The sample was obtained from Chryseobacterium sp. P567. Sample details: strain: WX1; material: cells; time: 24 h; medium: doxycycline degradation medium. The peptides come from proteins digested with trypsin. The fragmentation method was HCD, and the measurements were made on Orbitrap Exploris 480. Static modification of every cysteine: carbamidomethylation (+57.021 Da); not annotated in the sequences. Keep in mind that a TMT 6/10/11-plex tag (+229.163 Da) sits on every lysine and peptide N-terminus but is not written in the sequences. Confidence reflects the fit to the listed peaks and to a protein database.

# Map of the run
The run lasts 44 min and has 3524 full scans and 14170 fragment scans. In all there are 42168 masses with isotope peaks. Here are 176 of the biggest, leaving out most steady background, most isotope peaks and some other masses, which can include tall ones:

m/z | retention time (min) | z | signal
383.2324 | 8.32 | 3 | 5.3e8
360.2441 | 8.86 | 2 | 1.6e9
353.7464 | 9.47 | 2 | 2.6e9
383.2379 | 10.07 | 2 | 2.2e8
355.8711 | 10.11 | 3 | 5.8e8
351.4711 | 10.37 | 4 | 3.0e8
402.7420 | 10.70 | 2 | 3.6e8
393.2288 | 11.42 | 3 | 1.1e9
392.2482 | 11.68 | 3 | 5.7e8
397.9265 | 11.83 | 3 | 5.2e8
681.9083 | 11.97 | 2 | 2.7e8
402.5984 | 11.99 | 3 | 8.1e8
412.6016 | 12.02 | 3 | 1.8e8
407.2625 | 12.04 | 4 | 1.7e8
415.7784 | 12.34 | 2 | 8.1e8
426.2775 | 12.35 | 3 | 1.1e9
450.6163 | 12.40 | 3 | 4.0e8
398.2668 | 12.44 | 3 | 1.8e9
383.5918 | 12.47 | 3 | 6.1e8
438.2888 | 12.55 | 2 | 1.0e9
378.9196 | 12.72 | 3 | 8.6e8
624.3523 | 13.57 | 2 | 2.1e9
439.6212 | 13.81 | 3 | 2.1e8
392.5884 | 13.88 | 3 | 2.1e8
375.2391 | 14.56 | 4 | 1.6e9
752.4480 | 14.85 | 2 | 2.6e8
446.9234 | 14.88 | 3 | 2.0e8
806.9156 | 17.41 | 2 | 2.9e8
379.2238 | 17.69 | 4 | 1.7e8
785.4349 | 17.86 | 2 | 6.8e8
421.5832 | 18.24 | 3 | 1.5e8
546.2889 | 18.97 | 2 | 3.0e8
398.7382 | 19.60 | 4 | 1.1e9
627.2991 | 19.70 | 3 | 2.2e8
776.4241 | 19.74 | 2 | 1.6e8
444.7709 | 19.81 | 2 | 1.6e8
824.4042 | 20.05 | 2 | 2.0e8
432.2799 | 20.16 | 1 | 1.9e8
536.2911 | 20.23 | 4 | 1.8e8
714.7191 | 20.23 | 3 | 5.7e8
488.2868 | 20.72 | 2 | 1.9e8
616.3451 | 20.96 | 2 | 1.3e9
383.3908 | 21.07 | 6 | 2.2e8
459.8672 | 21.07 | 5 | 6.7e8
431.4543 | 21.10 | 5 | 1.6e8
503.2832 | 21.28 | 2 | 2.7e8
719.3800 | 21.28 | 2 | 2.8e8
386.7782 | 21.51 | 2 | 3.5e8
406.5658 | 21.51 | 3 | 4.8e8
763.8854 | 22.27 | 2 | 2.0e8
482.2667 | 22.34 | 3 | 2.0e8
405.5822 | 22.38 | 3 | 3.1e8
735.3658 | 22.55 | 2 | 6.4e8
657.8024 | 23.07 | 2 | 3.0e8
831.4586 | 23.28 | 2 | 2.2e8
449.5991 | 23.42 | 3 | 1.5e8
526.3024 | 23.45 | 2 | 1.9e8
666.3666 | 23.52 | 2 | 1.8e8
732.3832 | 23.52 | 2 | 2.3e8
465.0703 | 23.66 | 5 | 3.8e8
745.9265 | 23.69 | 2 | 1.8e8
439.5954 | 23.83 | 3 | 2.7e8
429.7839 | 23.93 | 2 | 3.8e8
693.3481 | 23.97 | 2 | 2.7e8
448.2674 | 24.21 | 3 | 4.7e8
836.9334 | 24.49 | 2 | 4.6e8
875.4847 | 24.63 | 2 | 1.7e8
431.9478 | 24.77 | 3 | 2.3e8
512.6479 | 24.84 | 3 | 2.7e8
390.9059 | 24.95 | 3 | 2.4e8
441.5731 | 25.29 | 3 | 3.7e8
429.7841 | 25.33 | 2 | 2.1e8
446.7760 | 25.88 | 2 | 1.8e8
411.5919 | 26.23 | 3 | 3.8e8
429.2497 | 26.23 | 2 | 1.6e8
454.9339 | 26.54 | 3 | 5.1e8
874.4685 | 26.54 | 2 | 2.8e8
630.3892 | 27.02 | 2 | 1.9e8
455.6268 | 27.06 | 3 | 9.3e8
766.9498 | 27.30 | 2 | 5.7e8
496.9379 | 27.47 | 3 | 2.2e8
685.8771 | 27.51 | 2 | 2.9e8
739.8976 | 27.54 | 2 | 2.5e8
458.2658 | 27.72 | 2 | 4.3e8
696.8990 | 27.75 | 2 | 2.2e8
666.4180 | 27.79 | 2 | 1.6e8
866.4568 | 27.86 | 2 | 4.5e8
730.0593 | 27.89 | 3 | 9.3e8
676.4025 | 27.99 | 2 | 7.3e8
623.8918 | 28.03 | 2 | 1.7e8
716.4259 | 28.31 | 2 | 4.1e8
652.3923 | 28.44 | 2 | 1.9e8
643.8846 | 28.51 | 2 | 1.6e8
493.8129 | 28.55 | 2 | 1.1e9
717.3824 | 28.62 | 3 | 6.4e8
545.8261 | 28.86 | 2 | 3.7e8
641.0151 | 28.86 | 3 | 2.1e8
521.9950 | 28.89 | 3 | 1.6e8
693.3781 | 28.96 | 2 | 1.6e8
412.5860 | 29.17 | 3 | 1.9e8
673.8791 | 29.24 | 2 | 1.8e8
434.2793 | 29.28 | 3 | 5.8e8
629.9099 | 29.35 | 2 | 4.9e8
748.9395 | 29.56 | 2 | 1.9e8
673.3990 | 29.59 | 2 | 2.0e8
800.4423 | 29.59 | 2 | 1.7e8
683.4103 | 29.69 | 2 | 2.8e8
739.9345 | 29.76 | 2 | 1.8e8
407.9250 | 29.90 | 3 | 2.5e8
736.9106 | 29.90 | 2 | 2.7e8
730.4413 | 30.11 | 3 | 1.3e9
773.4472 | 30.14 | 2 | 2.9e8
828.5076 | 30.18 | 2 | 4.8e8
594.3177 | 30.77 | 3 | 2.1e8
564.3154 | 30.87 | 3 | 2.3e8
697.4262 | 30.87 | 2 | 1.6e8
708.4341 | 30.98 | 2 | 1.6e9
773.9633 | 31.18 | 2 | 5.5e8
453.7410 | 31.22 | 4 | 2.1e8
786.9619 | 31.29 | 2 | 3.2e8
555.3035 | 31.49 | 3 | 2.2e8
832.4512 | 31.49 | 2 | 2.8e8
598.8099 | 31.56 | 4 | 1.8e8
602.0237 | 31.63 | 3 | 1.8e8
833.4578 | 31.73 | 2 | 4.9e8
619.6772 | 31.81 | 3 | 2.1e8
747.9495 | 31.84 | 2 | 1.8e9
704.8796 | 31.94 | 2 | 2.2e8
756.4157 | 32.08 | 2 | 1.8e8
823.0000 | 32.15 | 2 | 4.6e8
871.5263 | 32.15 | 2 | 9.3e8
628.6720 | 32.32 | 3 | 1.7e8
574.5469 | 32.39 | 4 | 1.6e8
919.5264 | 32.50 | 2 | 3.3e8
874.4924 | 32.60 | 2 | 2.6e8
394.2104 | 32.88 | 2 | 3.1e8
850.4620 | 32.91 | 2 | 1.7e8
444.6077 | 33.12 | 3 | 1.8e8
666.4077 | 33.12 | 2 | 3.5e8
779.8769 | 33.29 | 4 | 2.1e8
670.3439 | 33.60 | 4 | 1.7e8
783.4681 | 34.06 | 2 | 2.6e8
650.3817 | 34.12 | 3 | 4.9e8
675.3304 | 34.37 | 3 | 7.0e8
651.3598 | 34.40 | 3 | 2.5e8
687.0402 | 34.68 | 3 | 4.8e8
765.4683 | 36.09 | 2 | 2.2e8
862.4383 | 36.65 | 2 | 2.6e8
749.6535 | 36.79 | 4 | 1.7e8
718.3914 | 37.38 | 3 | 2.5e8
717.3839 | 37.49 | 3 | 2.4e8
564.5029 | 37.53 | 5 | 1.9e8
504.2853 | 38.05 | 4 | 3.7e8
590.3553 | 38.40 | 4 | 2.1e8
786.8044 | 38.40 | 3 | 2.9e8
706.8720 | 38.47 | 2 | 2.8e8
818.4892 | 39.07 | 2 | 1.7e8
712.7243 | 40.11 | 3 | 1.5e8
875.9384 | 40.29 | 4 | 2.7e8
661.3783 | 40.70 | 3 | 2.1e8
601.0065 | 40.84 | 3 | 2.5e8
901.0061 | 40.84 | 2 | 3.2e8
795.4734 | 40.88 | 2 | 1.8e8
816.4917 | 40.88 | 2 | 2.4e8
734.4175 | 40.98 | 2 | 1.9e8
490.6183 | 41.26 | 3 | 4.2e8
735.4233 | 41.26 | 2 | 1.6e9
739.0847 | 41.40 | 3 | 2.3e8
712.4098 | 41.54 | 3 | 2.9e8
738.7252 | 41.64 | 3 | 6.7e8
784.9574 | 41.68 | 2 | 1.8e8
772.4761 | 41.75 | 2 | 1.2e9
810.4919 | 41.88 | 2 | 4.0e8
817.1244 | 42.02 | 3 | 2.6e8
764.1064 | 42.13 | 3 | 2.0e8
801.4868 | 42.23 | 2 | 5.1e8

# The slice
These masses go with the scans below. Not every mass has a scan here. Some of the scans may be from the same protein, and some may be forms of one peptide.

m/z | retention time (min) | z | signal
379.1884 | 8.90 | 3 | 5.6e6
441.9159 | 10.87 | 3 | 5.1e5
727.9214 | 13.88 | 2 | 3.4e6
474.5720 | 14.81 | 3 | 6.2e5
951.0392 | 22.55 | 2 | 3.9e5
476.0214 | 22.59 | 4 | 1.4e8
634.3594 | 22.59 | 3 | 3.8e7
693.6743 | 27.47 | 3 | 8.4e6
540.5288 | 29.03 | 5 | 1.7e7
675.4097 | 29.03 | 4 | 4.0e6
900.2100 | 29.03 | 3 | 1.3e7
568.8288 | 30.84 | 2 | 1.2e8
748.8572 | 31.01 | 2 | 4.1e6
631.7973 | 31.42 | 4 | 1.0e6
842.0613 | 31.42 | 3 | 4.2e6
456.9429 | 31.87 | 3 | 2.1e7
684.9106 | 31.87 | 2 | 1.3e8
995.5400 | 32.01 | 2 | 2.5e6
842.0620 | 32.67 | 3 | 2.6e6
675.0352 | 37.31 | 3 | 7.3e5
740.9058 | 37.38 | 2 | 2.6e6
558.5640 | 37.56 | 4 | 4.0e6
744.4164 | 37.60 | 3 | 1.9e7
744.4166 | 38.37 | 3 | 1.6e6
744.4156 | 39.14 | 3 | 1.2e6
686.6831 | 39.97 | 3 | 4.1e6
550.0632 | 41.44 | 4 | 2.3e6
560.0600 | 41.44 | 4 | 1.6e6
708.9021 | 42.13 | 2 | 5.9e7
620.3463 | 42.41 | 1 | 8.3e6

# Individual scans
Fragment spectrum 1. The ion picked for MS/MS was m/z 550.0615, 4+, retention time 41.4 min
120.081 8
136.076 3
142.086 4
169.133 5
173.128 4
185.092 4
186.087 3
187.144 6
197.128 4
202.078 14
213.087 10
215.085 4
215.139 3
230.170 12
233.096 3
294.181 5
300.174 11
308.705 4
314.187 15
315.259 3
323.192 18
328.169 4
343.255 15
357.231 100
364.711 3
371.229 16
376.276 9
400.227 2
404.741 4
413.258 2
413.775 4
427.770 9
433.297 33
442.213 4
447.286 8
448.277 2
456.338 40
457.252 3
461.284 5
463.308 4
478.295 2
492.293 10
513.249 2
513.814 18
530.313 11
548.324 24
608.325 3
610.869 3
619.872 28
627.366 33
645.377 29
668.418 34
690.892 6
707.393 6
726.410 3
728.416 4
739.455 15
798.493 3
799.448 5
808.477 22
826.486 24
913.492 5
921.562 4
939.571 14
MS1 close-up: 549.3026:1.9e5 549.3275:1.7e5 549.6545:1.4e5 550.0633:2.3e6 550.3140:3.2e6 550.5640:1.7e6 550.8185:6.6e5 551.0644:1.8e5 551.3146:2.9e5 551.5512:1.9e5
Marked peaks: 376.276 [y1] | 433.297 [y2] | 548.324 [y3] | 645.377 [y4] | 323.192 [y4^2+] | 728.416 [y5] | 364.711 [y5^2+] | 799.448 [y6] | 400.227 [y6^2+] | 913.492 [y7] | 457.252 [y7^2+] | 343.255 [b1] | 456.338 [b2] | 668.418 [b4] | 739.455 [b5] | 826.486 [b6] | 939.571 [b7] | 530.313 [y3-H2O] | 627.366 [y4-H2O] | 314.187 [y4-H2O^2+] | 808.477 [b6-H2O] | 921.562 [b7-H2O] | 315.259 [a1] | 798.493 [a6] | 185.092 [internal PD-CO] | 186.087 [internal NA] | 187.144 [internal TI-CO] | 197.128 [internal TI-H2O] | 213.087 [internal PD] | 215.085 [internal MT-H2O] | 215.139 [internal TI] | 233.096 [internal MT] | 230.170 [cleaved tag]
Proposed sequence: LLPDASLMTINAT[Dehydrated]PDGK (likely); alternatively LLPDASLMTINATPD[Dehydrated]GK (unlikely)
Localization is not certain.
From: Biopolymer transporter ExbD (EU348_01920, A0A411DHY3, Chryseobacterium indologenes)

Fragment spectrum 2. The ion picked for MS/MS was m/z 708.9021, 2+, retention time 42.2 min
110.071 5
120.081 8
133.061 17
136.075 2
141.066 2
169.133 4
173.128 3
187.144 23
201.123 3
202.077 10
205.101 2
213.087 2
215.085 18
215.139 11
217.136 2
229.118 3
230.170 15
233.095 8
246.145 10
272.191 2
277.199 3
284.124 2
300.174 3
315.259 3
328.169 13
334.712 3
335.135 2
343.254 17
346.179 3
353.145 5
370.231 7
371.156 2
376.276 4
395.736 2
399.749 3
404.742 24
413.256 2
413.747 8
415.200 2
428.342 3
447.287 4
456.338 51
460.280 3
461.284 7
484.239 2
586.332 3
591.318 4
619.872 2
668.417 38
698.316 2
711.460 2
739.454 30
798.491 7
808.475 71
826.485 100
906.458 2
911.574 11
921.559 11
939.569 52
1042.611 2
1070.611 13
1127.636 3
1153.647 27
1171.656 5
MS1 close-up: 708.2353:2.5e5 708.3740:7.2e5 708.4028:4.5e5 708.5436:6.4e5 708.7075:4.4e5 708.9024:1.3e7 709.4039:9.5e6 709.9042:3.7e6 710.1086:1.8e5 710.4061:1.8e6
Marked peaks: 133.061 [y1] | 246.145 [y2] | 591.318 [y5] | 343.254 [b1] | 456.338 [b2] | 668.417 [b4] | 739.454 [b5] | 826.485 [b6] | 939.569 [b7] | 1070.611 [b8] | 1171.656 [b9] | 229.118 [y2-NH3] | 808.475 [b6-H2O] | 921.559 [b7-H2O] | 1153.647 [b9-H2O] | 315.259 [a1] | 428.342 [a2] | 711.460 [a5] | 798.491 [a6] | 911.574 [a7] | 1042.611 [a8] | 173.128 [internal SL-CO] | 187.144 [internal TI-CO] | 201.123 [internal SL] | 205.101 [internal MT-CO] | 213.087 [internal PD] | 215.085 [internal MT-H2O] | 215.139 [internal TI] | 233.095 [internal MT] | 284.124 [internal PDA] | 328.169 [internal LMT-H2O] | 346.179 [internal LMT] | 371.156 [internal PDAS] | 484.239 [internal PDASL] | 230.170 [cleaved tag]
Proposed sequence: LLPDASLMTIN (confident)
From: Biopolymer transporter ExbD (EU348_01920, A0A411DHY3, Chryseobacterium indologenes)

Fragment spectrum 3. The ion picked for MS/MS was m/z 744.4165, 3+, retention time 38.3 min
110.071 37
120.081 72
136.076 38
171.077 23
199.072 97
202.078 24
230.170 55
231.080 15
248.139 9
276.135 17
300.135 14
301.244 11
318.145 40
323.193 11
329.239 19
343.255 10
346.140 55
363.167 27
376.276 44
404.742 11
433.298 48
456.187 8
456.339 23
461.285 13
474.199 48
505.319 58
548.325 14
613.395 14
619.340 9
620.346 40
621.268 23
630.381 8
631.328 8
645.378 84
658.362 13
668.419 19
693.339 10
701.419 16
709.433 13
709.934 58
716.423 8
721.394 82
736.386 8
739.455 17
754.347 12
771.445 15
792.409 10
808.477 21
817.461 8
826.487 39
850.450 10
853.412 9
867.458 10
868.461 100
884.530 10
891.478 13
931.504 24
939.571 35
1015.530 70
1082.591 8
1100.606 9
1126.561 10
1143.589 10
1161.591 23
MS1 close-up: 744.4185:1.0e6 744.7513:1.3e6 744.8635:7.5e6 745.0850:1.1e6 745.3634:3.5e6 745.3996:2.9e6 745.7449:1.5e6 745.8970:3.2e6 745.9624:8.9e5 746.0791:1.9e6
Compared with scan 2, the neutral mass is about 814.44 Da heavier. The peaks in common include that scan's b1, b2, b4, b5, b6 and b7.
Marked peaks: 376.276 [y1] | 433.298 [y2] | 548.325 [y3] | 645.378 [y4] | 323.193 [y4^2+] | 817.461 [y6] | 931.504 [y7] | 343.255 [b1] | 456.339 [b2] | 668.419 [b4] | 739.455 [b5] | 826.487 [b6] | 939.571 [b7] | 808.477 [b6-H2O] | 230.170 [cleaved tag]
Proposed sequence: LLPDASLM[Oxidation]TINATPDGK (confident)
From: Biopolymer transporter ExbD (EU348_01920, A0A411DHY3, Chryseobacterium indologenes)

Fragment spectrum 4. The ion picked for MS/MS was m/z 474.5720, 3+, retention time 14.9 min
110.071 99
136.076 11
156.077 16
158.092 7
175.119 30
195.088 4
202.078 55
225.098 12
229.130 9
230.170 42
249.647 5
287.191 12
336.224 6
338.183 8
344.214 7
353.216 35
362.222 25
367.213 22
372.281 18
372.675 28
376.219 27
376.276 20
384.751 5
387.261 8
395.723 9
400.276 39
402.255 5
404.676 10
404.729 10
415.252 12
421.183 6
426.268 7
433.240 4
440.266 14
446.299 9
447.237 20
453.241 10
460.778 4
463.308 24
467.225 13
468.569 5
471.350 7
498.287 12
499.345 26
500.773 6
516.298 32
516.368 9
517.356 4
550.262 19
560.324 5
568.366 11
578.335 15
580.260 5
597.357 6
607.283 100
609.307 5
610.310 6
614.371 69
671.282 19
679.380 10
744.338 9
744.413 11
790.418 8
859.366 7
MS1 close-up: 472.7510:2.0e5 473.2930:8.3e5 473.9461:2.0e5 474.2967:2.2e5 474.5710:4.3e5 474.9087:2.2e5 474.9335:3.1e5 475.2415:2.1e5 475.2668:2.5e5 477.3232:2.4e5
Marked peaks: 175.119 [y1] | 467.225 [y3] | 671.282 [y5] | 404.676 [y6^2+] | 287.191 [b1] | 400.276 [b2] | 499.345 [b3] | 614.371 [b4] | 376.219 [b5^2+] | 404.729 [b6^2+] | 158.092 [y1-NH3] | 550.262 [y4-CH4SO] | 607.283 [y5-CH4SO] | 744.338 [y6-CH4SO] | 372.675 [y6-CH4SO^2+] | 859.366 [y7-CH4SO] | 367.213 [b5-H2O^2+] | 395.723 [b6-H2O^2+] | 372.281 [a2] | 471.350 [a3] | 453.241 [p-CH4SO^3+] | 468.569 [p-H2O^3+] | 110.071 [imm. H] | 136.076 [imm. Y] | 230.170 [cleaved tag]
Proposed sequence: GIVN[Deamidated]HGM[Oxidation]YER (confident)
From: DegT/DnrJ/EryC1/StrS family aminotransferase (EU348_09515, A0A411DM19, Chryseobacterium indologenes)

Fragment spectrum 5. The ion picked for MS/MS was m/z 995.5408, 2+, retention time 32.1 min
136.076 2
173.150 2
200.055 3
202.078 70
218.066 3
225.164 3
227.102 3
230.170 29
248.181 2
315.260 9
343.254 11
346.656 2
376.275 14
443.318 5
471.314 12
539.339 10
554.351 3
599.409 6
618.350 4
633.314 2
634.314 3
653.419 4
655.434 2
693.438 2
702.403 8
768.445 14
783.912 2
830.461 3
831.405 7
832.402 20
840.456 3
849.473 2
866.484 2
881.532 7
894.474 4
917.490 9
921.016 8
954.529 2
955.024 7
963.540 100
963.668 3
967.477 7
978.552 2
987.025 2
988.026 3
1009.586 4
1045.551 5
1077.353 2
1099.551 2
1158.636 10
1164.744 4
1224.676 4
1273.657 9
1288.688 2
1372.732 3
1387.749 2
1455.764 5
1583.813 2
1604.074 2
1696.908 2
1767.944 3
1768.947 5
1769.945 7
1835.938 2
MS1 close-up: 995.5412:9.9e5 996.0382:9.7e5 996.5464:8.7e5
Marked peaks: 376.275 [y1] | 539.339 [y2] | 702.403 [y3] | 830.461 [y4] | 917.490 [y5] | 1045.551 [y6] | 1158.636 [y7] | 1273.657 [y8] | 1372.732 [y9] | 343.254 [b1] | 471.314 [b2] | 618.350 [b3] | 1288.688 [b9] | 1455.764 [y10-CH4SO] | 554.351 [b3-CH4SO] | 653.419 [b4-CH4SO] | 768.445 [b5-CH4SO] | 881.532 [b6-CH4SO] | 1009.586 [b7-CH4SO] | 1224.676 [b9-CH4SO] | 1387.749 [b10-CH4SO] | 315.260 [a1] | 443.318 [a2] | 963.540 [p-CH4SO^2+] | 987.025 [p-NH3^2+] | 136.076 [imm. Y] | 230.170 [cleaved tag]
Proposed sequence: IQM[Oxidation]VDLQSQYYK (confident)
From: DegT/DnrJ/EryC1/StrS family aminotransferase (EU348_09515, A0A411DM19, Chryseobacterium indologenes)

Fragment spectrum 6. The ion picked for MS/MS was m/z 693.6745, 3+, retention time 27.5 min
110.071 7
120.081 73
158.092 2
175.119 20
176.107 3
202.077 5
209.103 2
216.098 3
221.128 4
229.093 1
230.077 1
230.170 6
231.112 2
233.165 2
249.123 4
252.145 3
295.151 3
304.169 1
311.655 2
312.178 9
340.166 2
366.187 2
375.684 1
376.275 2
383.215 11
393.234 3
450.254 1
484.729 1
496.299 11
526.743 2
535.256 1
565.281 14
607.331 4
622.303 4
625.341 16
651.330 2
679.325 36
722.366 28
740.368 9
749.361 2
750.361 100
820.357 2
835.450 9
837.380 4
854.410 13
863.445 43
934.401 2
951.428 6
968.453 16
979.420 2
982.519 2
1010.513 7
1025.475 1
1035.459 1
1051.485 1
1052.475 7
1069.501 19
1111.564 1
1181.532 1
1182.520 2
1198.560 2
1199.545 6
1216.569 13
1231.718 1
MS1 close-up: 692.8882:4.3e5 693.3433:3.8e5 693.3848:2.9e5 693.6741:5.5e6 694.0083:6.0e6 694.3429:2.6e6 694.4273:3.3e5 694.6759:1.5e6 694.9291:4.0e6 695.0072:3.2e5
Marked peaks: 175.119 [y1] | 312.178 [y2] | 383.215 [y3] | 496.299 [y4] | 625.341 [y5] | 740.368 [y6] | 854.410 [y7] | 968.453 [y8] | 484.729 [y8^2+] | 1069.501 [y9] | 535.256 [y9^2+] | 1216.569 [y10] | 393.234 [b1] | 450.254 [b2] | 565.281 [b3] | 622.303 [b4] | 679.325 [b5] | 750.361 [b6] | 863.445 [b7] | 1010.513 [b8] | 1111.564 [b9] | 158.092 [y1-NH3] | 295.151 [y2-NH3] | 366.187 [y3-NH3] | 607.331 [y5-H2O] | 304.169 [y5-H2O^2+] | 837.380 [y7-NH3] | 951.428 [y8-NH3] | 1051.485 [y9-H2O] | 1052.475 [y9-NH3] | 526.743 [y9-NH3^2+] | 1198.560 [y10-H2O] | 1199.545 [y10-NH3] | 749.361 [y14-NH3^2+] | 651.330 [a5] | 722.366 [a6] | 835.450 [a7] | 982.519 [a8] | 209.103 [internal AH] | 216.098 [internal TN] | 221.128 [internal FT-CO] | 229.093 [internal NN] | 230.077 [internal ND] | 231.112 [internal FT-H2O] | 249.123 [internal FT] | 110.071 [imm. H] | 120.081 [imm. F] | 230.170 [cleaved tag]
Proposed sequence: YGDGGAIFTNNDELAHR (confident)
From: DegT/DnrJ/EryC1/StrS family aminotransferase (EU348_09515, A0A411DM19, Chryseobacterium indologenes)

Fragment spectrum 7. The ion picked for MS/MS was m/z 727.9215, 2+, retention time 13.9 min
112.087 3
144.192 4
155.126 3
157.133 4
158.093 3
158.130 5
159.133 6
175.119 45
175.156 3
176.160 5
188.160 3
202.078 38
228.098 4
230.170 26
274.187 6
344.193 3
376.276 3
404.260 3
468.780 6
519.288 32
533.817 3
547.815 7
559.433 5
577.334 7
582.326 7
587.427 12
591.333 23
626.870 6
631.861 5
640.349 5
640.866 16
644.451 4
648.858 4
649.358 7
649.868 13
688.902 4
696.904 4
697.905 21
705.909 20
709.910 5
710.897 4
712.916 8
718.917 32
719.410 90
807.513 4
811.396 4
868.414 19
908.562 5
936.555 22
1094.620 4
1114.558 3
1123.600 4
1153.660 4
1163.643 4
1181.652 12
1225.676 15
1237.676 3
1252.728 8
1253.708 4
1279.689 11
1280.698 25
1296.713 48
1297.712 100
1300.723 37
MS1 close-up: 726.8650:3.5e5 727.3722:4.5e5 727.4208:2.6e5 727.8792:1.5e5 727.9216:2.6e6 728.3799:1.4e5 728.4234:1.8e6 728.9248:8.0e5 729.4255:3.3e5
Marked peaks: 175.119 [y1] | 274.187 [y2] | 519.288 [y5] | 811.396 [y7] | 868.414 [y8] | 587.427 [b1] | 644.451 [b2] | 807.513 [b3] | 936.555 [b4] | 468.780 [b4^2+] | 1094.620 [b6] | 547.815 [b6^2+] | 1181.652 [b7] | 591.333 [b7^2+] | 640.866 [b8^2+] | 158.093 [y1-NH3] | 344.193 [y3-NH3] | 1163.643 [b7-H2O] | 582.326 [b7-H2O^2+] | 631.861 [b8-H2O^2+] | 559.433 [a1] | 908.562 [a4] | 1153.660 [a7] | 718.917 [p-H2O^2+] | 719.410 [p-NH3^2+] | 112.087 [imm. R-NH3] | 230.170 [cleaved tag]
Proposed sequence: KGYEGTSVR (confident)
From: TetR/AcrR family transcriptional regulator (EU348_13595, A0A411DP61, Chryseobacterium indologenes)

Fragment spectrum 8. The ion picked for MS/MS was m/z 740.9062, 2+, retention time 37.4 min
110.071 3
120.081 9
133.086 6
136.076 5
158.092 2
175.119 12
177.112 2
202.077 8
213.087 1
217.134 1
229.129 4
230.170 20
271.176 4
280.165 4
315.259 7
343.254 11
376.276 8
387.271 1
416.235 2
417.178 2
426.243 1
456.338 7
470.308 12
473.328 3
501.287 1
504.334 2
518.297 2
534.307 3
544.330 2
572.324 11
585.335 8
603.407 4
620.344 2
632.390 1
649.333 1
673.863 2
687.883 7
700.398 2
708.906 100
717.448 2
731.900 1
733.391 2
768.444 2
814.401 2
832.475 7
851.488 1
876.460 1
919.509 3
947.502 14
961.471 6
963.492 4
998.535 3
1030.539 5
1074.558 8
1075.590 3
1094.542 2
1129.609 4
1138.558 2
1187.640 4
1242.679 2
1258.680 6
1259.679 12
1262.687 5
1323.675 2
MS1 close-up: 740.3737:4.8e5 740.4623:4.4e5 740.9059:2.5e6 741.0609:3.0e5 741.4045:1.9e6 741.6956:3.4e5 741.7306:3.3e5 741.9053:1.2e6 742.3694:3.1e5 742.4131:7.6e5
Marked peaks: 175.119 [y1] | 387.271 [y3] | 534.307 [y4] | 649.333 [y5] | 1138.558 [y9] | 343.254 [b1] | 456.338 [b2] | 603.407 [b3] | 717.448 [b4] | 832.475 [b5] | 947.502 [b6] | 1094.542 [b7] | 158.092 [y1-NH3] | 271.176 [y2-NH3] | 470.308 [y4-CH4SO] | 585.335 [y5-CH4SO] | 814.401 [y7-CH4SO] | 961.471 [y8-CH4SO] | 1074.558 [y9-CH4SO] | 1030.539 [b7-CH4SO] | 1129.609 [b8-CH4SO] | 315.259 [a1] | 919.509 [a6] | 708.906 [p-CH4SO^2+] | 731.900 [p-H2O^2+] | 120.081 [imm. F] | 230.170 [cleaved tag]
Proposed sequence: LLFNDDM[Oxidation]VLR (confident)
From: Nucleotidyltransferase family protein (EG352_16340, A0AAD1DWH6, Chryseobacterium indologenes)

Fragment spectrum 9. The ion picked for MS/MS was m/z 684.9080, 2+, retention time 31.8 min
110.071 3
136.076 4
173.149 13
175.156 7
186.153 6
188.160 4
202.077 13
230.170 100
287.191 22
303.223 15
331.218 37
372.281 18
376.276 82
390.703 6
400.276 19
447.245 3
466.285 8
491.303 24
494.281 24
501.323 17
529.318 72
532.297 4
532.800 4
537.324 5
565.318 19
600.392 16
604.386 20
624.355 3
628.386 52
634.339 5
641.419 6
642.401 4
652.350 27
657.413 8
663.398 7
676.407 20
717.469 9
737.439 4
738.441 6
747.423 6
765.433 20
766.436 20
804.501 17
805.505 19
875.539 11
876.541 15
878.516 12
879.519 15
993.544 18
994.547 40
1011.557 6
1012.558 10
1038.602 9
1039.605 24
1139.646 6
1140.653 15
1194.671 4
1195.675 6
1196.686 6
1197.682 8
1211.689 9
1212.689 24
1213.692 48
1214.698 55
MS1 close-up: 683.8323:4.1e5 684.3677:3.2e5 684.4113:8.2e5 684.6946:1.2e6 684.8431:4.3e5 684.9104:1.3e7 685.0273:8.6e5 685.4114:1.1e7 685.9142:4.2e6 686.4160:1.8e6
Marked peaks: 376.276 [y1] | 491.303 [y2] | 604.386 [y3] | 717.469 [y4] | 804.501 [y5] | 875.539 [y6] | 1038.602 [y7] | 331.218 [b1] | 494.281 [b2] | 565.318 [b3] | 652.350 [b4] | 765.433 [b5] | 878.516 [b6] | 993.544 [b7] | 634.339 [b4-H2O] | 747.423 [b5-H2O] | 303.223 [a1] | 466.285 [a2] | 537.324 [a3] | 624.355 [a4] | 737.439 [a5] | 136.076 [imm. Y] | 230.170 [cleaved tag]
Proposed sequence: TYASLIDK (confident)
From: 3-isopropylmalate dehydrogenase (leuB, A0A411DMT0, Chryseobacterium indologenes)

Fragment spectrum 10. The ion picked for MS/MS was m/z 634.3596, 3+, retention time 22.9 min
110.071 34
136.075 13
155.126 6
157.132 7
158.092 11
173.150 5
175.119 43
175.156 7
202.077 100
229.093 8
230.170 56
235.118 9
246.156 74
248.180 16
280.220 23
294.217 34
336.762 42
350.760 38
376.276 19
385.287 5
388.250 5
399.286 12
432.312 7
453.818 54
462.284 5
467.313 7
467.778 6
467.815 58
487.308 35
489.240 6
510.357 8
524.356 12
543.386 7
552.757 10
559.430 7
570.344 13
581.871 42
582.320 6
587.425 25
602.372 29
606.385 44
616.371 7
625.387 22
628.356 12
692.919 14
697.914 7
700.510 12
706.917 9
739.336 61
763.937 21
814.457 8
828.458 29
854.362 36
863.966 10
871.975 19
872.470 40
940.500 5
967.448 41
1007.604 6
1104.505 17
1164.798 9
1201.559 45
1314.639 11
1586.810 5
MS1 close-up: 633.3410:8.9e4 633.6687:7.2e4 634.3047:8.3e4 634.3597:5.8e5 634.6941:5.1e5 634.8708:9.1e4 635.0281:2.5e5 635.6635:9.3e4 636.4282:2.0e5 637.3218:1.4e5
Marked peaks: 175.119 [y1] | 246.156 [y2] | 489.240 [y4] | 739.336 [y6] | 854.362 [y7] | 967.448 [y8] | 1104.505 [y9] | 552.757 [y9^2+] | 1201.559 [y10] | 1314.639 [y11] | 587.425 [b1] | 294.217 [b1^2+] | 700.510 [b2] | 350.760 [b2^2+] | 399.286 [b3^2+] | 467.815 [b4^2+] | 524.356 [b5^2+] | 581.871 [b6^2+] | 625.387 [b7^2+] | 706.917 [b8^2+] | 763.937 [b9^2+] | 828.458 [b10^2+] | 158.092 [y1-NH3] | 697.914 [b8-H2O^2+] | 559.430 [a1] | 628.356 [p-H2O^3+] | 235.118 [internal PH] | 110.071 [imm. H] | 136.075 [imm. Y] | 230.170 [cleaved tag]
Proposed sequence: KLPHLDSYNEAR (confident)
From: DegT/DnrJ/EryC1/StrS family aminotransferase (EU348_09515, A0A411DM19, Chryseobacterium indologenes)

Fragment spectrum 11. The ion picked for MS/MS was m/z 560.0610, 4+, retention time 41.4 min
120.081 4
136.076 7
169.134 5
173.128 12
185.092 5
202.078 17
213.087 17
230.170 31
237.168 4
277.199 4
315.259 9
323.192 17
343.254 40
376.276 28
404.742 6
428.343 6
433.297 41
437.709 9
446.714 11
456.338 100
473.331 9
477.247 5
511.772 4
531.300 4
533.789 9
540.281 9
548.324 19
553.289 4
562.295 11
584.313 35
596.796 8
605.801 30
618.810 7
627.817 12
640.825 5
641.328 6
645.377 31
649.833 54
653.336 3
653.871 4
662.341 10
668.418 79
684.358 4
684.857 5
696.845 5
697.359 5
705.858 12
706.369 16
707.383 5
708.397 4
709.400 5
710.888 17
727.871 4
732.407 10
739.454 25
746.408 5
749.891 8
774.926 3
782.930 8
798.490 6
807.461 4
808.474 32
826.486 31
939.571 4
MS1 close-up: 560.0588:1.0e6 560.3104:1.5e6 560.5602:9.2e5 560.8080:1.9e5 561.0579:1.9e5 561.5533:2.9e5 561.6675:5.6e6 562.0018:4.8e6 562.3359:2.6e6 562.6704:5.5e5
Marked peaks: no ion series assigned
Proposed sequence: no reliable match

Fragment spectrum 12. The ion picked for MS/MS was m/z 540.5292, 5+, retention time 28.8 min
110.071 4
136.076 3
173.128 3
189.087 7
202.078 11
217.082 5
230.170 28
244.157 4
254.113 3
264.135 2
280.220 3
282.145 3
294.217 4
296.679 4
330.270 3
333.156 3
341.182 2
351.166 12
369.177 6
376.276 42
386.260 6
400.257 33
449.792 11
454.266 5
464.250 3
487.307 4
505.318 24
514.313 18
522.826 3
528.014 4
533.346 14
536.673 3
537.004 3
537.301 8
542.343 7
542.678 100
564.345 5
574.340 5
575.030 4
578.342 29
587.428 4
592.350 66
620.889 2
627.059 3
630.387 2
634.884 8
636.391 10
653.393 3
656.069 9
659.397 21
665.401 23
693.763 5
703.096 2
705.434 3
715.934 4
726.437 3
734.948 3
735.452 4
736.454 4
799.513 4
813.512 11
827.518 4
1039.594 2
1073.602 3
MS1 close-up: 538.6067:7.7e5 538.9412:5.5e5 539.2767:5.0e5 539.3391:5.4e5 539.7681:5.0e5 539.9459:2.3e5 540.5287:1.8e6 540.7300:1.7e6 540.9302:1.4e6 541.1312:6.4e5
Marked peaks: 376.276 [y1] | 505.318 [y2] | 592.350 [y3] | 296.679 [y3^2+] | 705.434 [y4] | 1073.602 [y8] | 537.301 [y8^2+] | 715.934 [y9^2+] | 587.428 [b1] | 294.217 [b1^2+] | 799.513 [b3] | 400.257 [b3^2+] | 449.792 [b4^2+] | 514.313 [b5^2+] | 578.342 [b6^2+] | 634.884 [b7^2+] | 813.512 [b8^2+] | 542.678 [b8^3+] | 575.030 [b9^3+] | 636.391 [b11^3+] | 665.401 [b12^3+] | 703.096 [b13^3+] | 487.307 [y2-H2O] | 244.157 [y2-H2O^2+] | 574.340 [y3-H2O] | 189.087 [internal SE-CO] | 217.082 [internal SE] | 264.135 [internal PPS-H2O] | 282.145 [internal PPS] | 369.177 [internal PPSS] | 230.170 [cleaved tag]
Proposed sequence: KPDVEQIKPPSSISEK (confident)
From: Biopolymer transporter ExbD (EU348_01920, A0A411DHY3, Chryseobacterium indologenes)

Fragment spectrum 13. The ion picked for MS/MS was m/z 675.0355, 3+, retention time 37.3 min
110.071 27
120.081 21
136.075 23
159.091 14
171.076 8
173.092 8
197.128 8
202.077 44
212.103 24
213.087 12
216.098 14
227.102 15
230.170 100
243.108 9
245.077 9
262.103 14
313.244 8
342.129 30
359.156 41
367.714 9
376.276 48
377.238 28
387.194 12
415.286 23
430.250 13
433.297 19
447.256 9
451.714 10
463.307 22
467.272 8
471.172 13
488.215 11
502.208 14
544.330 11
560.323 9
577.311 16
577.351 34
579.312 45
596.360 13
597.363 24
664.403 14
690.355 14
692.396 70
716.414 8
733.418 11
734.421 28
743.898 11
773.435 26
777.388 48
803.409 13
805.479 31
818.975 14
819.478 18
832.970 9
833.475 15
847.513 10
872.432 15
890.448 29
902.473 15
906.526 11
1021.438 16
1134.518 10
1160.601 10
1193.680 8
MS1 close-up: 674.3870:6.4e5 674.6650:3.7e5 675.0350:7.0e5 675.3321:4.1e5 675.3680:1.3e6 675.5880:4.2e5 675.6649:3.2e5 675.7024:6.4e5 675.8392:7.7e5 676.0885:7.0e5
Marked peaks: 262.103 [y2] | 359.156 [y3] | 716.414 [y4] | 773.435 [y5] | 902.473 [y6] | 377.238 [b1] | 579.312 [b2] | 692.396 [b3] | 805.479 [b4] | 906.526 [b5] | 832.970 [b10^2+] | 245.077 [y2-NH3] | 342.129 [y3-NH3] | 664.403 [a3] | 544.330 [internal EGK] | 120.081 [imm. F] | 159.091 [imm. W] | 230.170 [cleaved tag] | 833.475 [b10^2+ iso1]
Proposed sequence: FW[Oxidation]LITSQEGKPNE (probable)
From: Biopolymer transporter ExbD (EU348_01920, A0A411DHY3, Chryseobacterium indologenes)

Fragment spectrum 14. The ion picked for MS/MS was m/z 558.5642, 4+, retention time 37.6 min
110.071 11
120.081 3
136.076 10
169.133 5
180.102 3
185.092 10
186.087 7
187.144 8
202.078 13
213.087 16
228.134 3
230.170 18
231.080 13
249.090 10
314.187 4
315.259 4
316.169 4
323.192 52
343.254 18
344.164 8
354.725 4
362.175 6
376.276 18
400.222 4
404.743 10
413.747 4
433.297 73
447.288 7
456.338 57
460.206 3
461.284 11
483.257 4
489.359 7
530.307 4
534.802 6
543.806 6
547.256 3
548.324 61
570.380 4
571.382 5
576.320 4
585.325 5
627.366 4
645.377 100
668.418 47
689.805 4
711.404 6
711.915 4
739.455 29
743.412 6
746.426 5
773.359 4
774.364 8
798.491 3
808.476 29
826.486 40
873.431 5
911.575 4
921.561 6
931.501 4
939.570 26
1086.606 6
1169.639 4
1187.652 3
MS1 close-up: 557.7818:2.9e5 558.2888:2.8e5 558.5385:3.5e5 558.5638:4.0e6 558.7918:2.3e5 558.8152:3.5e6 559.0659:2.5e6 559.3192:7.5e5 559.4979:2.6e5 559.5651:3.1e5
The same neutral mass as scan 3, at another charge. Shared peaks include that scan's b6, b7, y1, y2, y3, y4, y4^2+ and y7.
Marked peaks: 376.276 [y1] | 433.297 [y2] | 548.324 [y3] | 645.377 [y4] | 323.192 [y4^2+] | 746.426 [y5] | 931.501 [y7] | 343.254 [b1] | 456.338 [b2] | 668.418 [b4] | 739.455 [b5] | 826.486 [b6] | 939.570 [b7] | 1086.606 [b8] | 1187.652 [b9] | 627.366 [y4-H2O] | 314.187 [y4-H2O^2+] | 808.476 [b6-H2O] | 921.561 [b7-H2O] | 1169.639 [b9-H2O] | 315.259 [a1] | 798.491 [a6] | 911.575 [a7] | 185.092 [internal PD-CO] | 186.087 [internal NA] | 213.087 [internal PD] | 228.134 [internal IN] | 231.080 [internal M[Oxidation]T-H2O] | 249.090 [internal M[Oxidation]T] | 344.164 [internal LM[Oxidation]T-H2O] | 362.175 [internal LM[Oxidation]T] | 400.222 [internal TINA] | 230.170 [cleaved tag]
Proposed sequence: LLPDASLM[Oxidation]TINATPDGK (confident)
From: Biopolymer transporter ExbD (EU348_01920, A0A411DHY3, Chryseobacterium indologenes)

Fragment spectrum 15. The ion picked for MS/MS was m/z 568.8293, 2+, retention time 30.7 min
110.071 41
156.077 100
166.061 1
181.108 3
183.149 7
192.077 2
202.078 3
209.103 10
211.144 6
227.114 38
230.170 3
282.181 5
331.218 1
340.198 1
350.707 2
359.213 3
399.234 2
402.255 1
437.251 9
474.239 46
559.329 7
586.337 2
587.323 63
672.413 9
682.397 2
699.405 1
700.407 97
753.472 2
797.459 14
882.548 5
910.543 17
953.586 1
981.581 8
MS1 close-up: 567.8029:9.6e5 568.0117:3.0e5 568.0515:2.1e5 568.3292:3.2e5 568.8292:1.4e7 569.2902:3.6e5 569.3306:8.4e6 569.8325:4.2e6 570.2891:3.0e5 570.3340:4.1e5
Marked peaks: 156.077 [y1] | 227.114 [y2] | 340.198 [y3] | 437.251 [y4] | 359.213 [b1] | 474.239 [b2] | 587.323 [b3] | 700.407 [b4] | 797.459 [b5] | 910.543 [b6] | 981.581 [b7] | 209.103 [y2-H2O] | 682.397 [b4-H2O] | 331.218 [a1] | 559.329 [a3] | 672.413 [a4] | 882.548 [a6] | 953.586 [a7] | 183.149 [internal IP-CO] | 211.144 [internal IP] | 282.181 [internal PIA] | 110.071 [imm. H] | 230.170 [cleaved tag]
Proposed sequence: EDIIPIAH (likely); alternatively EDILPIAH (unlikely)
I/L variants: identical fragment masses.
From: 3-isopropylmalate dehydrogenase (leuB, A0A411DMT0, Chryseobacterium indologenes)

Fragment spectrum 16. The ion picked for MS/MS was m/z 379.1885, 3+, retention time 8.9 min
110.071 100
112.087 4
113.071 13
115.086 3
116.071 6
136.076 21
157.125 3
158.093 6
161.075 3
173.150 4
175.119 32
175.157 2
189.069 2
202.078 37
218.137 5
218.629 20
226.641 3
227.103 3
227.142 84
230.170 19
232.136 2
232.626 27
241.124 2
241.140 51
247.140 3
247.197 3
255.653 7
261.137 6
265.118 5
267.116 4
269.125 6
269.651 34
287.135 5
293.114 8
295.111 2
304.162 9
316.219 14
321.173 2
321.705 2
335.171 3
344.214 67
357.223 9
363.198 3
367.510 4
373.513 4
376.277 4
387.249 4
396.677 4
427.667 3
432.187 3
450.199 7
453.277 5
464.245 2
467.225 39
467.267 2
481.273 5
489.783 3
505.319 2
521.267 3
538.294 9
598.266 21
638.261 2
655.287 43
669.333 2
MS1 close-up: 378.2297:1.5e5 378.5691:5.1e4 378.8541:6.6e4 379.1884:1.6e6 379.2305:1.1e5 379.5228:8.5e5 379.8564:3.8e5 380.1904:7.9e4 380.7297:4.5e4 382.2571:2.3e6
Marked peaks: 175.119 [y1] | 304.162 [y2] | 467.225 [y3] | 598.266 [y4] | 655.287 [y5] | 396.677 [y6^2+] | 344.214 [b1] | 481.273 [b2] | 241.140 [b2^2+] | 538.294 [b3] | 269.651 [b3^2+] | 669.333 [b4] | 335.171 [b4^2+] | 158.093 [y1-NH3] | 287.135 [y2-NH3] | 450.199 [y3-NH3] | 638.261 [y5-NH3] | 464.245 [b2-NH3] | 232.136 [b2-H2O^2+] | 232.626 [b2-NH3^2+] | 521.267 [b3-NH3] | 261.137 [b3-NH3^2+] | 316.219 [a1] | 453.277 [a2] | 373.513 [p-NH3^3+] | 161.075 [internal GM-CO] | 189.069 [internal GM] | 265.118 [internal YE-CO] | 267.116 [internal MY-CO] | 293.114 [internal YE] | 295.111 [internal MY] | 110.071 [imm. H] | 112.087 [imm. R-NH3] | 136.076 [imm. Y] | 230.170 [cleaved tag]
Proposed sequence: NHGMYER (confident)
From: DegT/DnrJ/EryC1/StrS family aminotransferase (EU348_09515, A0A411DM19, Chryseobacterium indologenes)

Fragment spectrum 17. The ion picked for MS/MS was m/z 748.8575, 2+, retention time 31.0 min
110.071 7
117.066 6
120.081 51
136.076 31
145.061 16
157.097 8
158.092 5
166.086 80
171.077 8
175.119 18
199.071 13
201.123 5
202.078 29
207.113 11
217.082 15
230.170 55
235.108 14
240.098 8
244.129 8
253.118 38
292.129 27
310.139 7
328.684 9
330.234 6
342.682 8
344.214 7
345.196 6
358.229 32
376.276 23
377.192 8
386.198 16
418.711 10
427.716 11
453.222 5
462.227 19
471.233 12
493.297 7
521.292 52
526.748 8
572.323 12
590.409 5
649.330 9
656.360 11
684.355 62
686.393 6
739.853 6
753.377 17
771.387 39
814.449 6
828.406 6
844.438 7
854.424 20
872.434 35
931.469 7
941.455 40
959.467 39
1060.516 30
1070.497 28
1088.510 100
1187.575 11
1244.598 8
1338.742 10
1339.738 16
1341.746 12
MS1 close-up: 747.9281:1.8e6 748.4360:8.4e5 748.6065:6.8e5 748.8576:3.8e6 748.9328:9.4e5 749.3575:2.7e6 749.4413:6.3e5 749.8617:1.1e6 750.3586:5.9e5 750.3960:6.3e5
Marked peaks: 166.086 [y1] | 253.118 [y2] | 310.139 [y3] | 358.229 [b1] | 521.292 [b2] | 684.355 [b3] | 771.387 [b4] | 872.434 [b5] | 959.467 [b6] | 1088.510 [b7] | 1187.575 [b8] | 1244.598 [b9] | 235.108 [y2-H2O] | 292.129 [y3-H2O] | 753.377 [b4-H2O] | 854.424 [b5-H2O] | 941.455 [b6-H2O] | 1070.497 [b7-H2O] | 330.234 [a1] | 493.297 [a2] | 656.360 [a3] | 844.438 [a5] | 931.469 [a6] | 1060.516 [a7] | 739.853 [p-H2O^2+] | 117.066 [internal GS-CO] | 145.061 [internal GS] | 157.097 [internal VG] | 199.071 [internal SE-H2O] | 217.082 [internal SE] | 244.129 [internal VGS] | 120.081 [imm. F] | 136.076 [imm. Y] | 230.170 [cleaved tag]
Proposed sequence: QYYSTSEVGSF (confident)
From: 3-isopropylmalate dehydrogenase (leuB, A0A411DMT0, Chryseobacterium indologenes)

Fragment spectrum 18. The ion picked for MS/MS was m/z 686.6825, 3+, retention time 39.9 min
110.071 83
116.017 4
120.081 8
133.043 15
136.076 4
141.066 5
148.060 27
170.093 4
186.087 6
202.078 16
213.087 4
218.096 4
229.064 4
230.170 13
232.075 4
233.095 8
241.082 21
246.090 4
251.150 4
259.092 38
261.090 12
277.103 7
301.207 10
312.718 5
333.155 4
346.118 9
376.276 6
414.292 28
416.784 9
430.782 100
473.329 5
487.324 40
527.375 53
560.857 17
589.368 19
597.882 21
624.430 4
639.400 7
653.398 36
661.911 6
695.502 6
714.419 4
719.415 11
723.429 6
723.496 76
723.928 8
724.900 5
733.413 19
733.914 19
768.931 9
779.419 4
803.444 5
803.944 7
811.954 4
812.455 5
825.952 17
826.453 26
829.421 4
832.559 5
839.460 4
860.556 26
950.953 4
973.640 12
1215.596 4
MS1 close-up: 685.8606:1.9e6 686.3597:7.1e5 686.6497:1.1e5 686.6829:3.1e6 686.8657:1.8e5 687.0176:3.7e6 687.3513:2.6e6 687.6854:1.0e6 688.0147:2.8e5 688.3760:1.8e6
Marked peaks: 148.060 [y1] | 277.103 [y2] | 301.207 [b1] | 414.292 [b2] | 527.375 [b3] | 624.430 [b4] | 723.496 [b5] | 860.556 [b6] | 430.782 [b6^2+] | 973.640 [b7] | 487.324 [b7^2+] | 560.857 [b8^2+] | 589.368 [b9^2+] | 653.398 [b10^2+] | 733.413 [b11^2+] | 768.931 [b12^2+] | 825.952 [b13^2+] | 259.092 [y2-H2O] | 724.900 [b11-NH3^2+] | 695.502 [a5] | 832.559 [a6] | 186.087 [internal GQ] | 218.096 [internal NM-CO] | 232.075 [internal CA] | 233.095 [internal ME-CO] | 246.090 [internal NM] | 251.150 [internal HI] | 261.090 [internal ME] | 333.155 [internal FGQ] | 346.118 [internal GQC] | 110.071 [imm. H] | 120.081 [imm. F] | 133.043 [imm. C(cam)] | 230.170 [cleaved tag] | 733.914 [b11^2+ iso1] | 826.453 [b13^2+ iso1]
Proposed sequence: AIIPVHIFGQCANMEE (confident)
From: DegT/DnrJ/EryC1/StrS family aminotransferase (EU348_09515, A0A411DM19, Chryseobacterium indologenes)

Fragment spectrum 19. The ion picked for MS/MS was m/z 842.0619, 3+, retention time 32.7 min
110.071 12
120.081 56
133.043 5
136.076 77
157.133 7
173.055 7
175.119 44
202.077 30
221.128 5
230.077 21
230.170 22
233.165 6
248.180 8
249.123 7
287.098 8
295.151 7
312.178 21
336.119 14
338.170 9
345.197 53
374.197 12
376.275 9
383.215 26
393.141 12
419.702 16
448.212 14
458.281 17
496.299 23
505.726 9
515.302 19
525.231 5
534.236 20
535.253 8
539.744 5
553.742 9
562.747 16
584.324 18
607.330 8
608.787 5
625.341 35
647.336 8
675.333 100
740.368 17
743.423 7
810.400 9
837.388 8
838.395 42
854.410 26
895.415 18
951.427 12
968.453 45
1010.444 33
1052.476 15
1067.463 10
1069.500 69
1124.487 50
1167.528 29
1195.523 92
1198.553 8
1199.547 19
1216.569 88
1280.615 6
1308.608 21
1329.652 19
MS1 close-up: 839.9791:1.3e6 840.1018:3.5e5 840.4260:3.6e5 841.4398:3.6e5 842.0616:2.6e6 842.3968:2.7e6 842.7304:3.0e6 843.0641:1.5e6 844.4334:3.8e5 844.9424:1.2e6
Against scan 6, this peptide measures about 445.16 Da heavier. Shared peaks include that scan's y4, y5, y6, y7, y8, y9, y9^2+ and y10. Moved by the same mass: that scan's b1 to 838.395 (b5 here), b2 to 895.415 (b6 here), b3 to 1010.444 (b7 here), b4 to 1067.463 (b8 here), b5 to 1124.487 (b9 here).
Marked peaks: 175.119 [y1] | 312.178 [y2] | 383.215 [y3] | 496.299 [y4] | 625.341 [y5] | 740.368 [y6] | 854.410 [y7] | 968.453 [y8] | 1069.500 [y9] | 535.253 [y9^2+] | 1216.569 [y10] | 608.787 [y10^2+] | 1329.652 [y11] | 345.197 [b1] | 458.281 [b2] | 515.302 [b3] | 675.333 [b4] | 838.395 [b5] | 895.415 [b6] | 1010.444 [b7] | 1067.463 [b8] | 1124.487 [b9] | 1195.523 [b10] | 1308.608 [b11] | 295.151 [y2-NH3] | 607.330 [y5-H2O] | 837.388 [y7-NH3] | 951.427 [y8-NH3] | 1052.476 [y9-NH3] | 1198.553 [y10-H2O] | 1199.547 [y10-NH3] | 647.336 [a4] | 810.400 [a5] | 1167.528 [a10] | 1280.615 [a11] | 173.055 [internal GD] | 221.128 [internal FT-CO] | 230.077 [internal ND] | 249.123 [internal FT] | 287.098 [internal GDGG] | 336.119 [internal YGD] | 393.141 [internal YGDG] | 110.071 [imm. H] | 120.081 [imm. F] | 133.043 [imm. C(cam)] | 136.076 [imm. Y] | 230.170 [cleaved tag]
Proposed sequence: N[Deamidated]LGCYGDGGAIFTNNDELAHR (confident)
From: DegT/DnrJ/EryC1/StrS family aminotransferase (EU348_09515, A0A411DM19, Chryseobacterium indologenes)

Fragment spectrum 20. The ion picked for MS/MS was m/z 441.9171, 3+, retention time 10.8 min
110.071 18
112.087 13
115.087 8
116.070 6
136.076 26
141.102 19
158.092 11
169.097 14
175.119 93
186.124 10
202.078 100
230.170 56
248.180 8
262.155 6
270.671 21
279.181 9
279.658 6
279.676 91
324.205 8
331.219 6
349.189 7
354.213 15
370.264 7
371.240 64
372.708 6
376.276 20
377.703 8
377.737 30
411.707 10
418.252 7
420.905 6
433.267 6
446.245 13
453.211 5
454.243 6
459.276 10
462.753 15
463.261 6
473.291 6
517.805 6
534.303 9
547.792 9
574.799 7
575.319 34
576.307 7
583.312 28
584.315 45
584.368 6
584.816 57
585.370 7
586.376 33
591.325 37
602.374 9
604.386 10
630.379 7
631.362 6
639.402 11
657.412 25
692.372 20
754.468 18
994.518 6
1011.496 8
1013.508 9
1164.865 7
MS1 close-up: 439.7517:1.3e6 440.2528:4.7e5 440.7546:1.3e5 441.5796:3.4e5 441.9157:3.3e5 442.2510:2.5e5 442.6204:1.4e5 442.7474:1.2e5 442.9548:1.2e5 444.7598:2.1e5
Marked peaks: no ion series assigned
Proposed sequence: no reliable match

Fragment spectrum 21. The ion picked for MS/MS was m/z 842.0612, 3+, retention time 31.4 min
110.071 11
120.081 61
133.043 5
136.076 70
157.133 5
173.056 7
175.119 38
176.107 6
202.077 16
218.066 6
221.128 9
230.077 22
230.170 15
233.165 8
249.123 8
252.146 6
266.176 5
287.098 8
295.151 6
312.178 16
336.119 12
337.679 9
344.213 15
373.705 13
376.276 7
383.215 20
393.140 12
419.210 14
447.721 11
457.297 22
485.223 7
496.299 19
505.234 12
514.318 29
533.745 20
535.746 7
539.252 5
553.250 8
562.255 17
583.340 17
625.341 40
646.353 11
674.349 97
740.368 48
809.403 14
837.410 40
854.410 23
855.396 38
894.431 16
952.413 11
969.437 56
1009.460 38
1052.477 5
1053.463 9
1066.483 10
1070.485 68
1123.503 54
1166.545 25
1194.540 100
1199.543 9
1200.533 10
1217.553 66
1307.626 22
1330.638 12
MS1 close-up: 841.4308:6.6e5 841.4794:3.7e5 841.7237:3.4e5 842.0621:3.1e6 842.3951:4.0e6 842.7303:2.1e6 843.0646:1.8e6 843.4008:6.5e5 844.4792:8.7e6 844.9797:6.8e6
Same precursor as scan 19. A modification may sit on another residue here, which would move the fragments between the two sites. Shared peaks include that scan's y1, y2, y3, y4, y5 and y6.
Marked peaks: 175.119 [y1] | 312.178 [y2] | 383.215 [y3] | 496.299 [y4] | 625.341 [y5] | 740.368 [y6] | 855.396 [y7] | 969.437 [y8] | 485.223 [y8^2+] | 1070.485 [y9] | 535.746 [y9^2+] | 1217.553 [y10] | 1330.638 [y11] | 344.213 [b1] | 457.297 [b2] | 514.318 [b3] | 674.349 [b4] | 837.410 [b5] | 894.431 [b6] | 1009.460 [b7] | 1066.483 [b8] | 1123.503 [b9] | 1194.540 [b10] | 1307.626 [b11] | 295.151 [y2-NH3] | 952.413 [y8-NH3] | 1052.477 [y9-H2O] | 1053.463 [y9-NH3] | 1199.543 [y10-H2O] | 1200.533 [y10-NH3] | 646.353 [a4] | 1166.545 [a10] | 173.056 [internal GD] | 221.128 [internal FT-CO] | 230.077 [internal NN[Deamidated]] | 249.123 [internal FT] | 287.098 [internal GDGG] | 336.119 [internal YGD] | 393.140 [internal YGDG] | 110.071 [imm. H] | 120.081 [imm. F] | 133.043 [imm. C(cam)] | 136.076 [imm. Y] | 230.170 [cleaved tag]
Proposed sequence: NLGCYGDGGAIFTNN[Deamidated]DELAHR (probable); alternatively NLGCYGDGGAIFTN[Deamidated]NDELAHR (unlikely)
Localization is not certain.
From: DegT/DnrJ/EryC1/StrS family aminotransferase (EU348_09515, A0A411DM19, Chryseobacterium indologenes)

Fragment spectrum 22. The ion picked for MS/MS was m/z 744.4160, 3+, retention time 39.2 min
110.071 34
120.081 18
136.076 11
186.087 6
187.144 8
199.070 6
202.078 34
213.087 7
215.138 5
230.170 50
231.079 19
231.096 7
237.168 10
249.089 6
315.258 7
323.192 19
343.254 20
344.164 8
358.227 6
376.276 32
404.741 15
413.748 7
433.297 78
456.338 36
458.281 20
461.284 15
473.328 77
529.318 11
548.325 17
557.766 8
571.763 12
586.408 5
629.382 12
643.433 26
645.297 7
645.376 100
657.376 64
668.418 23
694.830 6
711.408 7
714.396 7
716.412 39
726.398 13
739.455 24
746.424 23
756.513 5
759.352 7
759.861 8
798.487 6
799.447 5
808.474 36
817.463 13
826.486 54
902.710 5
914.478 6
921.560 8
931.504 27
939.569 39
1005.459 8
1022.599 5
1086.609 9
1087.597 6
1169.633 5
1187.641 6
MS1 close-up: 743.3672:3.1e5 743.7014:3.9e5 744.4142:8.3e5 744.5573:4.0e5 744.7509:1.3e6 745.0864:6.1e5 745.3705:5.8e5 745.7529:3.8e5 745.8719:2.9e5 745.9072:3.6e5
Same precursor as scan 3. Shared peaks include that scan's b7, y1, y2, y3, y4, y4^2+, y6 and y7.
Marked peaks: 376.276 [y1] | 433.297 [y2] | 548.325 [y3] | 645.376 [y4] | 323.192 [y4^2+] | 746.424 [y5] | 817.463 [y6] | 931.504 [y7] | 343.254 [b1] | 456.338 [b2] | 668.418 [b4] | 739.455 [b5] | 826.486 [b6] | 939.569 [b7] | 1086.609 [b8] | 799.447 [y6-H2O] | 914.478 [y7-NH3] | 808.474 [b6-H2O] | 921.560 [b7-H2O] | 1169.633 [b9-H2O] | 315.258 [a1] | 798.487 [a6] | 186.087 [internal NA] | 187.144 [internal TI-CO] | 213.087 [internal PD] | 215.138 [internal TI] | 231.079 [internal M[Oxidation]T-H2O] | 249.089 [internal M[Oxidation]T] | 230.170 [cleaved tag]
Proposed sequence: LLPDASLM[Oxidation]TINATPDGK (confident)
From: Biopolymer transporter ExbD (EU348_01920, A0A411DHY3, Chryseobacterium indologenes)

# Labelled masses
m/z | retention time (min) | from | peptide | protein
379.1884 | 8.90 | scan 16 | NHGMYER | DegT/DnrJ/EryC1/StrS family aminotransferase (A0A411DM19)
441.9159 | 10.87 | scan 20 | not assigned | -
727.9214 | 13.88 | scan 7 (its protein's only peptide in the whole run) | KGYEGTSVR | TetR/AcrR family transcriptional regulator (A0A411DP61) (rests on one peptide)
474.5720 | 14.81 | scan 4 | GIVN[Deamidated]HGM[Oxidation]YER | DegT/DnrJ/EryC1/StrS family aminotransferase (A0A411DM19)
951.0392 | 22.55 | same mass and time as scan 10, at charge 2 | KLPHLDSYNEAR | DegT/DnrJ/EryC1/StrS family aminotransferase (A0A411DM19)
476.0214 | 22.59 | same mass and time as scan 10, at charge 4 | KLPHLDSYNEAR | DegT/DnrJ/EryC1/StrS family aminotransferase (A0A411DM19)
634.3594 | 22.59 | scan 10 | KLPHLDSYNEAR | DegT/DnrJ/EryC1/StrS family aminotransferase (A0A411DM19)
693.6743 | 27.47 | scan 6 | YGDGGAIFTNNDELAHR | DegT/DnrJ/EryC1/StrS family aminotransferase (A0A411DM19)
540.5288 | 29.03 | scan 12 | KPDVEQIKPPSSISEK | Biopolymer transporter ExbD (A0A411DHY3)
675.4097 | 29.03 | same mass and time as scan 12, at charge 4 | KPDVEQIKPPSSISEK | Biopolymer transporter ExbD (A0A411DHY3)
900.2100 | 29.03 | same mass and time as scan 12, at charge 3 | KPDVEQIKPPSSISEK | Biopolymer transporter ExbD (A0A411DHY3)
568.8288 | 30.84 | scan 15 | EDIIPIAH (I or L uncertain) | leuB
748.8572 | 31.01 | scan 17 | QYYSTSEVGSF | leuB
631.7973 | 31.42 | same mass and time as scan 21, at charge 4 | NLGCYGDGGAIFTNN[Deamidated]DELAHR (site uncertain) | DegT/DnrJ/EryC1/StrS family aminotransferase (A0A411DM19)
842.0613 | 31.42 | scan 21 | NLGCYGDGGAIFTNN[Deamidated]DELAHR (site uncertain) | DegT/DnrJ/EryC1/StrS family aminotransferase (A0A411DM19)
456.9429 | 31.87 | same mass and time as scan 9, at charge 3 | TYASLIDK | leuB
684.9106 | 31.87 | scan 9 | TYASLIDK | leuB
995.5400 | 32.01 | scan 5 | IQM[Oxidation]VDLQSQYYK | DegT/DnrJ/EryC1/StrS family aminotransferase (A0A411DM19)
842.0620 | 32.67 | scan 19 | N[Deamidated]LGCYGDGGAIFTNNDELAHR | DegT/DnrJ/EryC1/StrS family aminotransferase (A0A411DM19)
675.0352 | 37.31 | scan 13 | FW[Oxidation]LITSQEGKPNE | Biopolymer transporter ExbD (A0A411DHY3)
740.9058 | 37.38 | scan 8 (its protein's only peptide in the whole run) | LLFNDDM[Oxidation]VLR | Nucleotidyltransferase family protein (A0AAD1DWH6) (rests on one peptide)
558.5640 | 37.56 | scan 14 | LLPDASLM[Oxidation]TINATPDGK | Biopolymer transporter ExbD (A0A411DHY3)
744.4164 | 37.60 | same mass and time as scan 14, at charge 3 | LLPDASLM[Oxidation]TINATPDGK | Biopolymer transporter ExbD (A0A411DHY3)
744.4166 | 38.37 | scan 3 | LLPDASLM[Oxidation]TINATPDGK | Biopolymer transporter ExbD (A0A411DHY3)
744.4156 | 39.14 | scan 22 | LLPDASLM[Oxidation]TINATPDGK | Biopolymer transporter ExbD (A0A411DHY3)
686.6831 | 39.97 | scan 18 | AIIPVHIFGQCANMEE | DegT/DnrJ/EryC1/StrS family aminotransferase (A0A411DM19)
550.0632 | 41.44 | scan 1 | LLPDASLMTINAT[Dehydrated]PDGK (site uncertain) | Biopolymer transporter ExbD (A0A411DHY3)
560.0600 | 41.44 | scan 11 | not assigned | -
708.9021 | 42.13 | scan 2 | LLPDASLMTIN | Biopolymer transporter ExbD (A0A411DHY3)
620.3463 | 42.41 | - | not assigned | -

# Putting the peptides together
- Scans 1, 2, 3, 12, 13, 14 and 22: 4 peptides of Biopolymer transporter ExbD (EU348_01920, A0A411DHY3, Chryseobacterium indologenes). These scans cover residues 37-69 and 190-202 of its 202 residues.
- Scans 4, 5, 6, 10, 16, 18, 19 and 21: 7 peptides of DegT/DnrJ/EryC1/StrS family aminotransferase (EU348_09515, A0A411DM19, Chryseobacterium indologenes). These scans cover residues 4-15, 128-143, 193-213, 216-225 and 248-259 of its 374 residues.
- Scans 9, 15 and 17: 3 peptides of 3-isopropylmalate dehydrogenase (leuB, A0A411DMT0, Chryseobacterium indologenes). These scans cover residues 114-121, 167-174 and 338-348 of its 374 residues.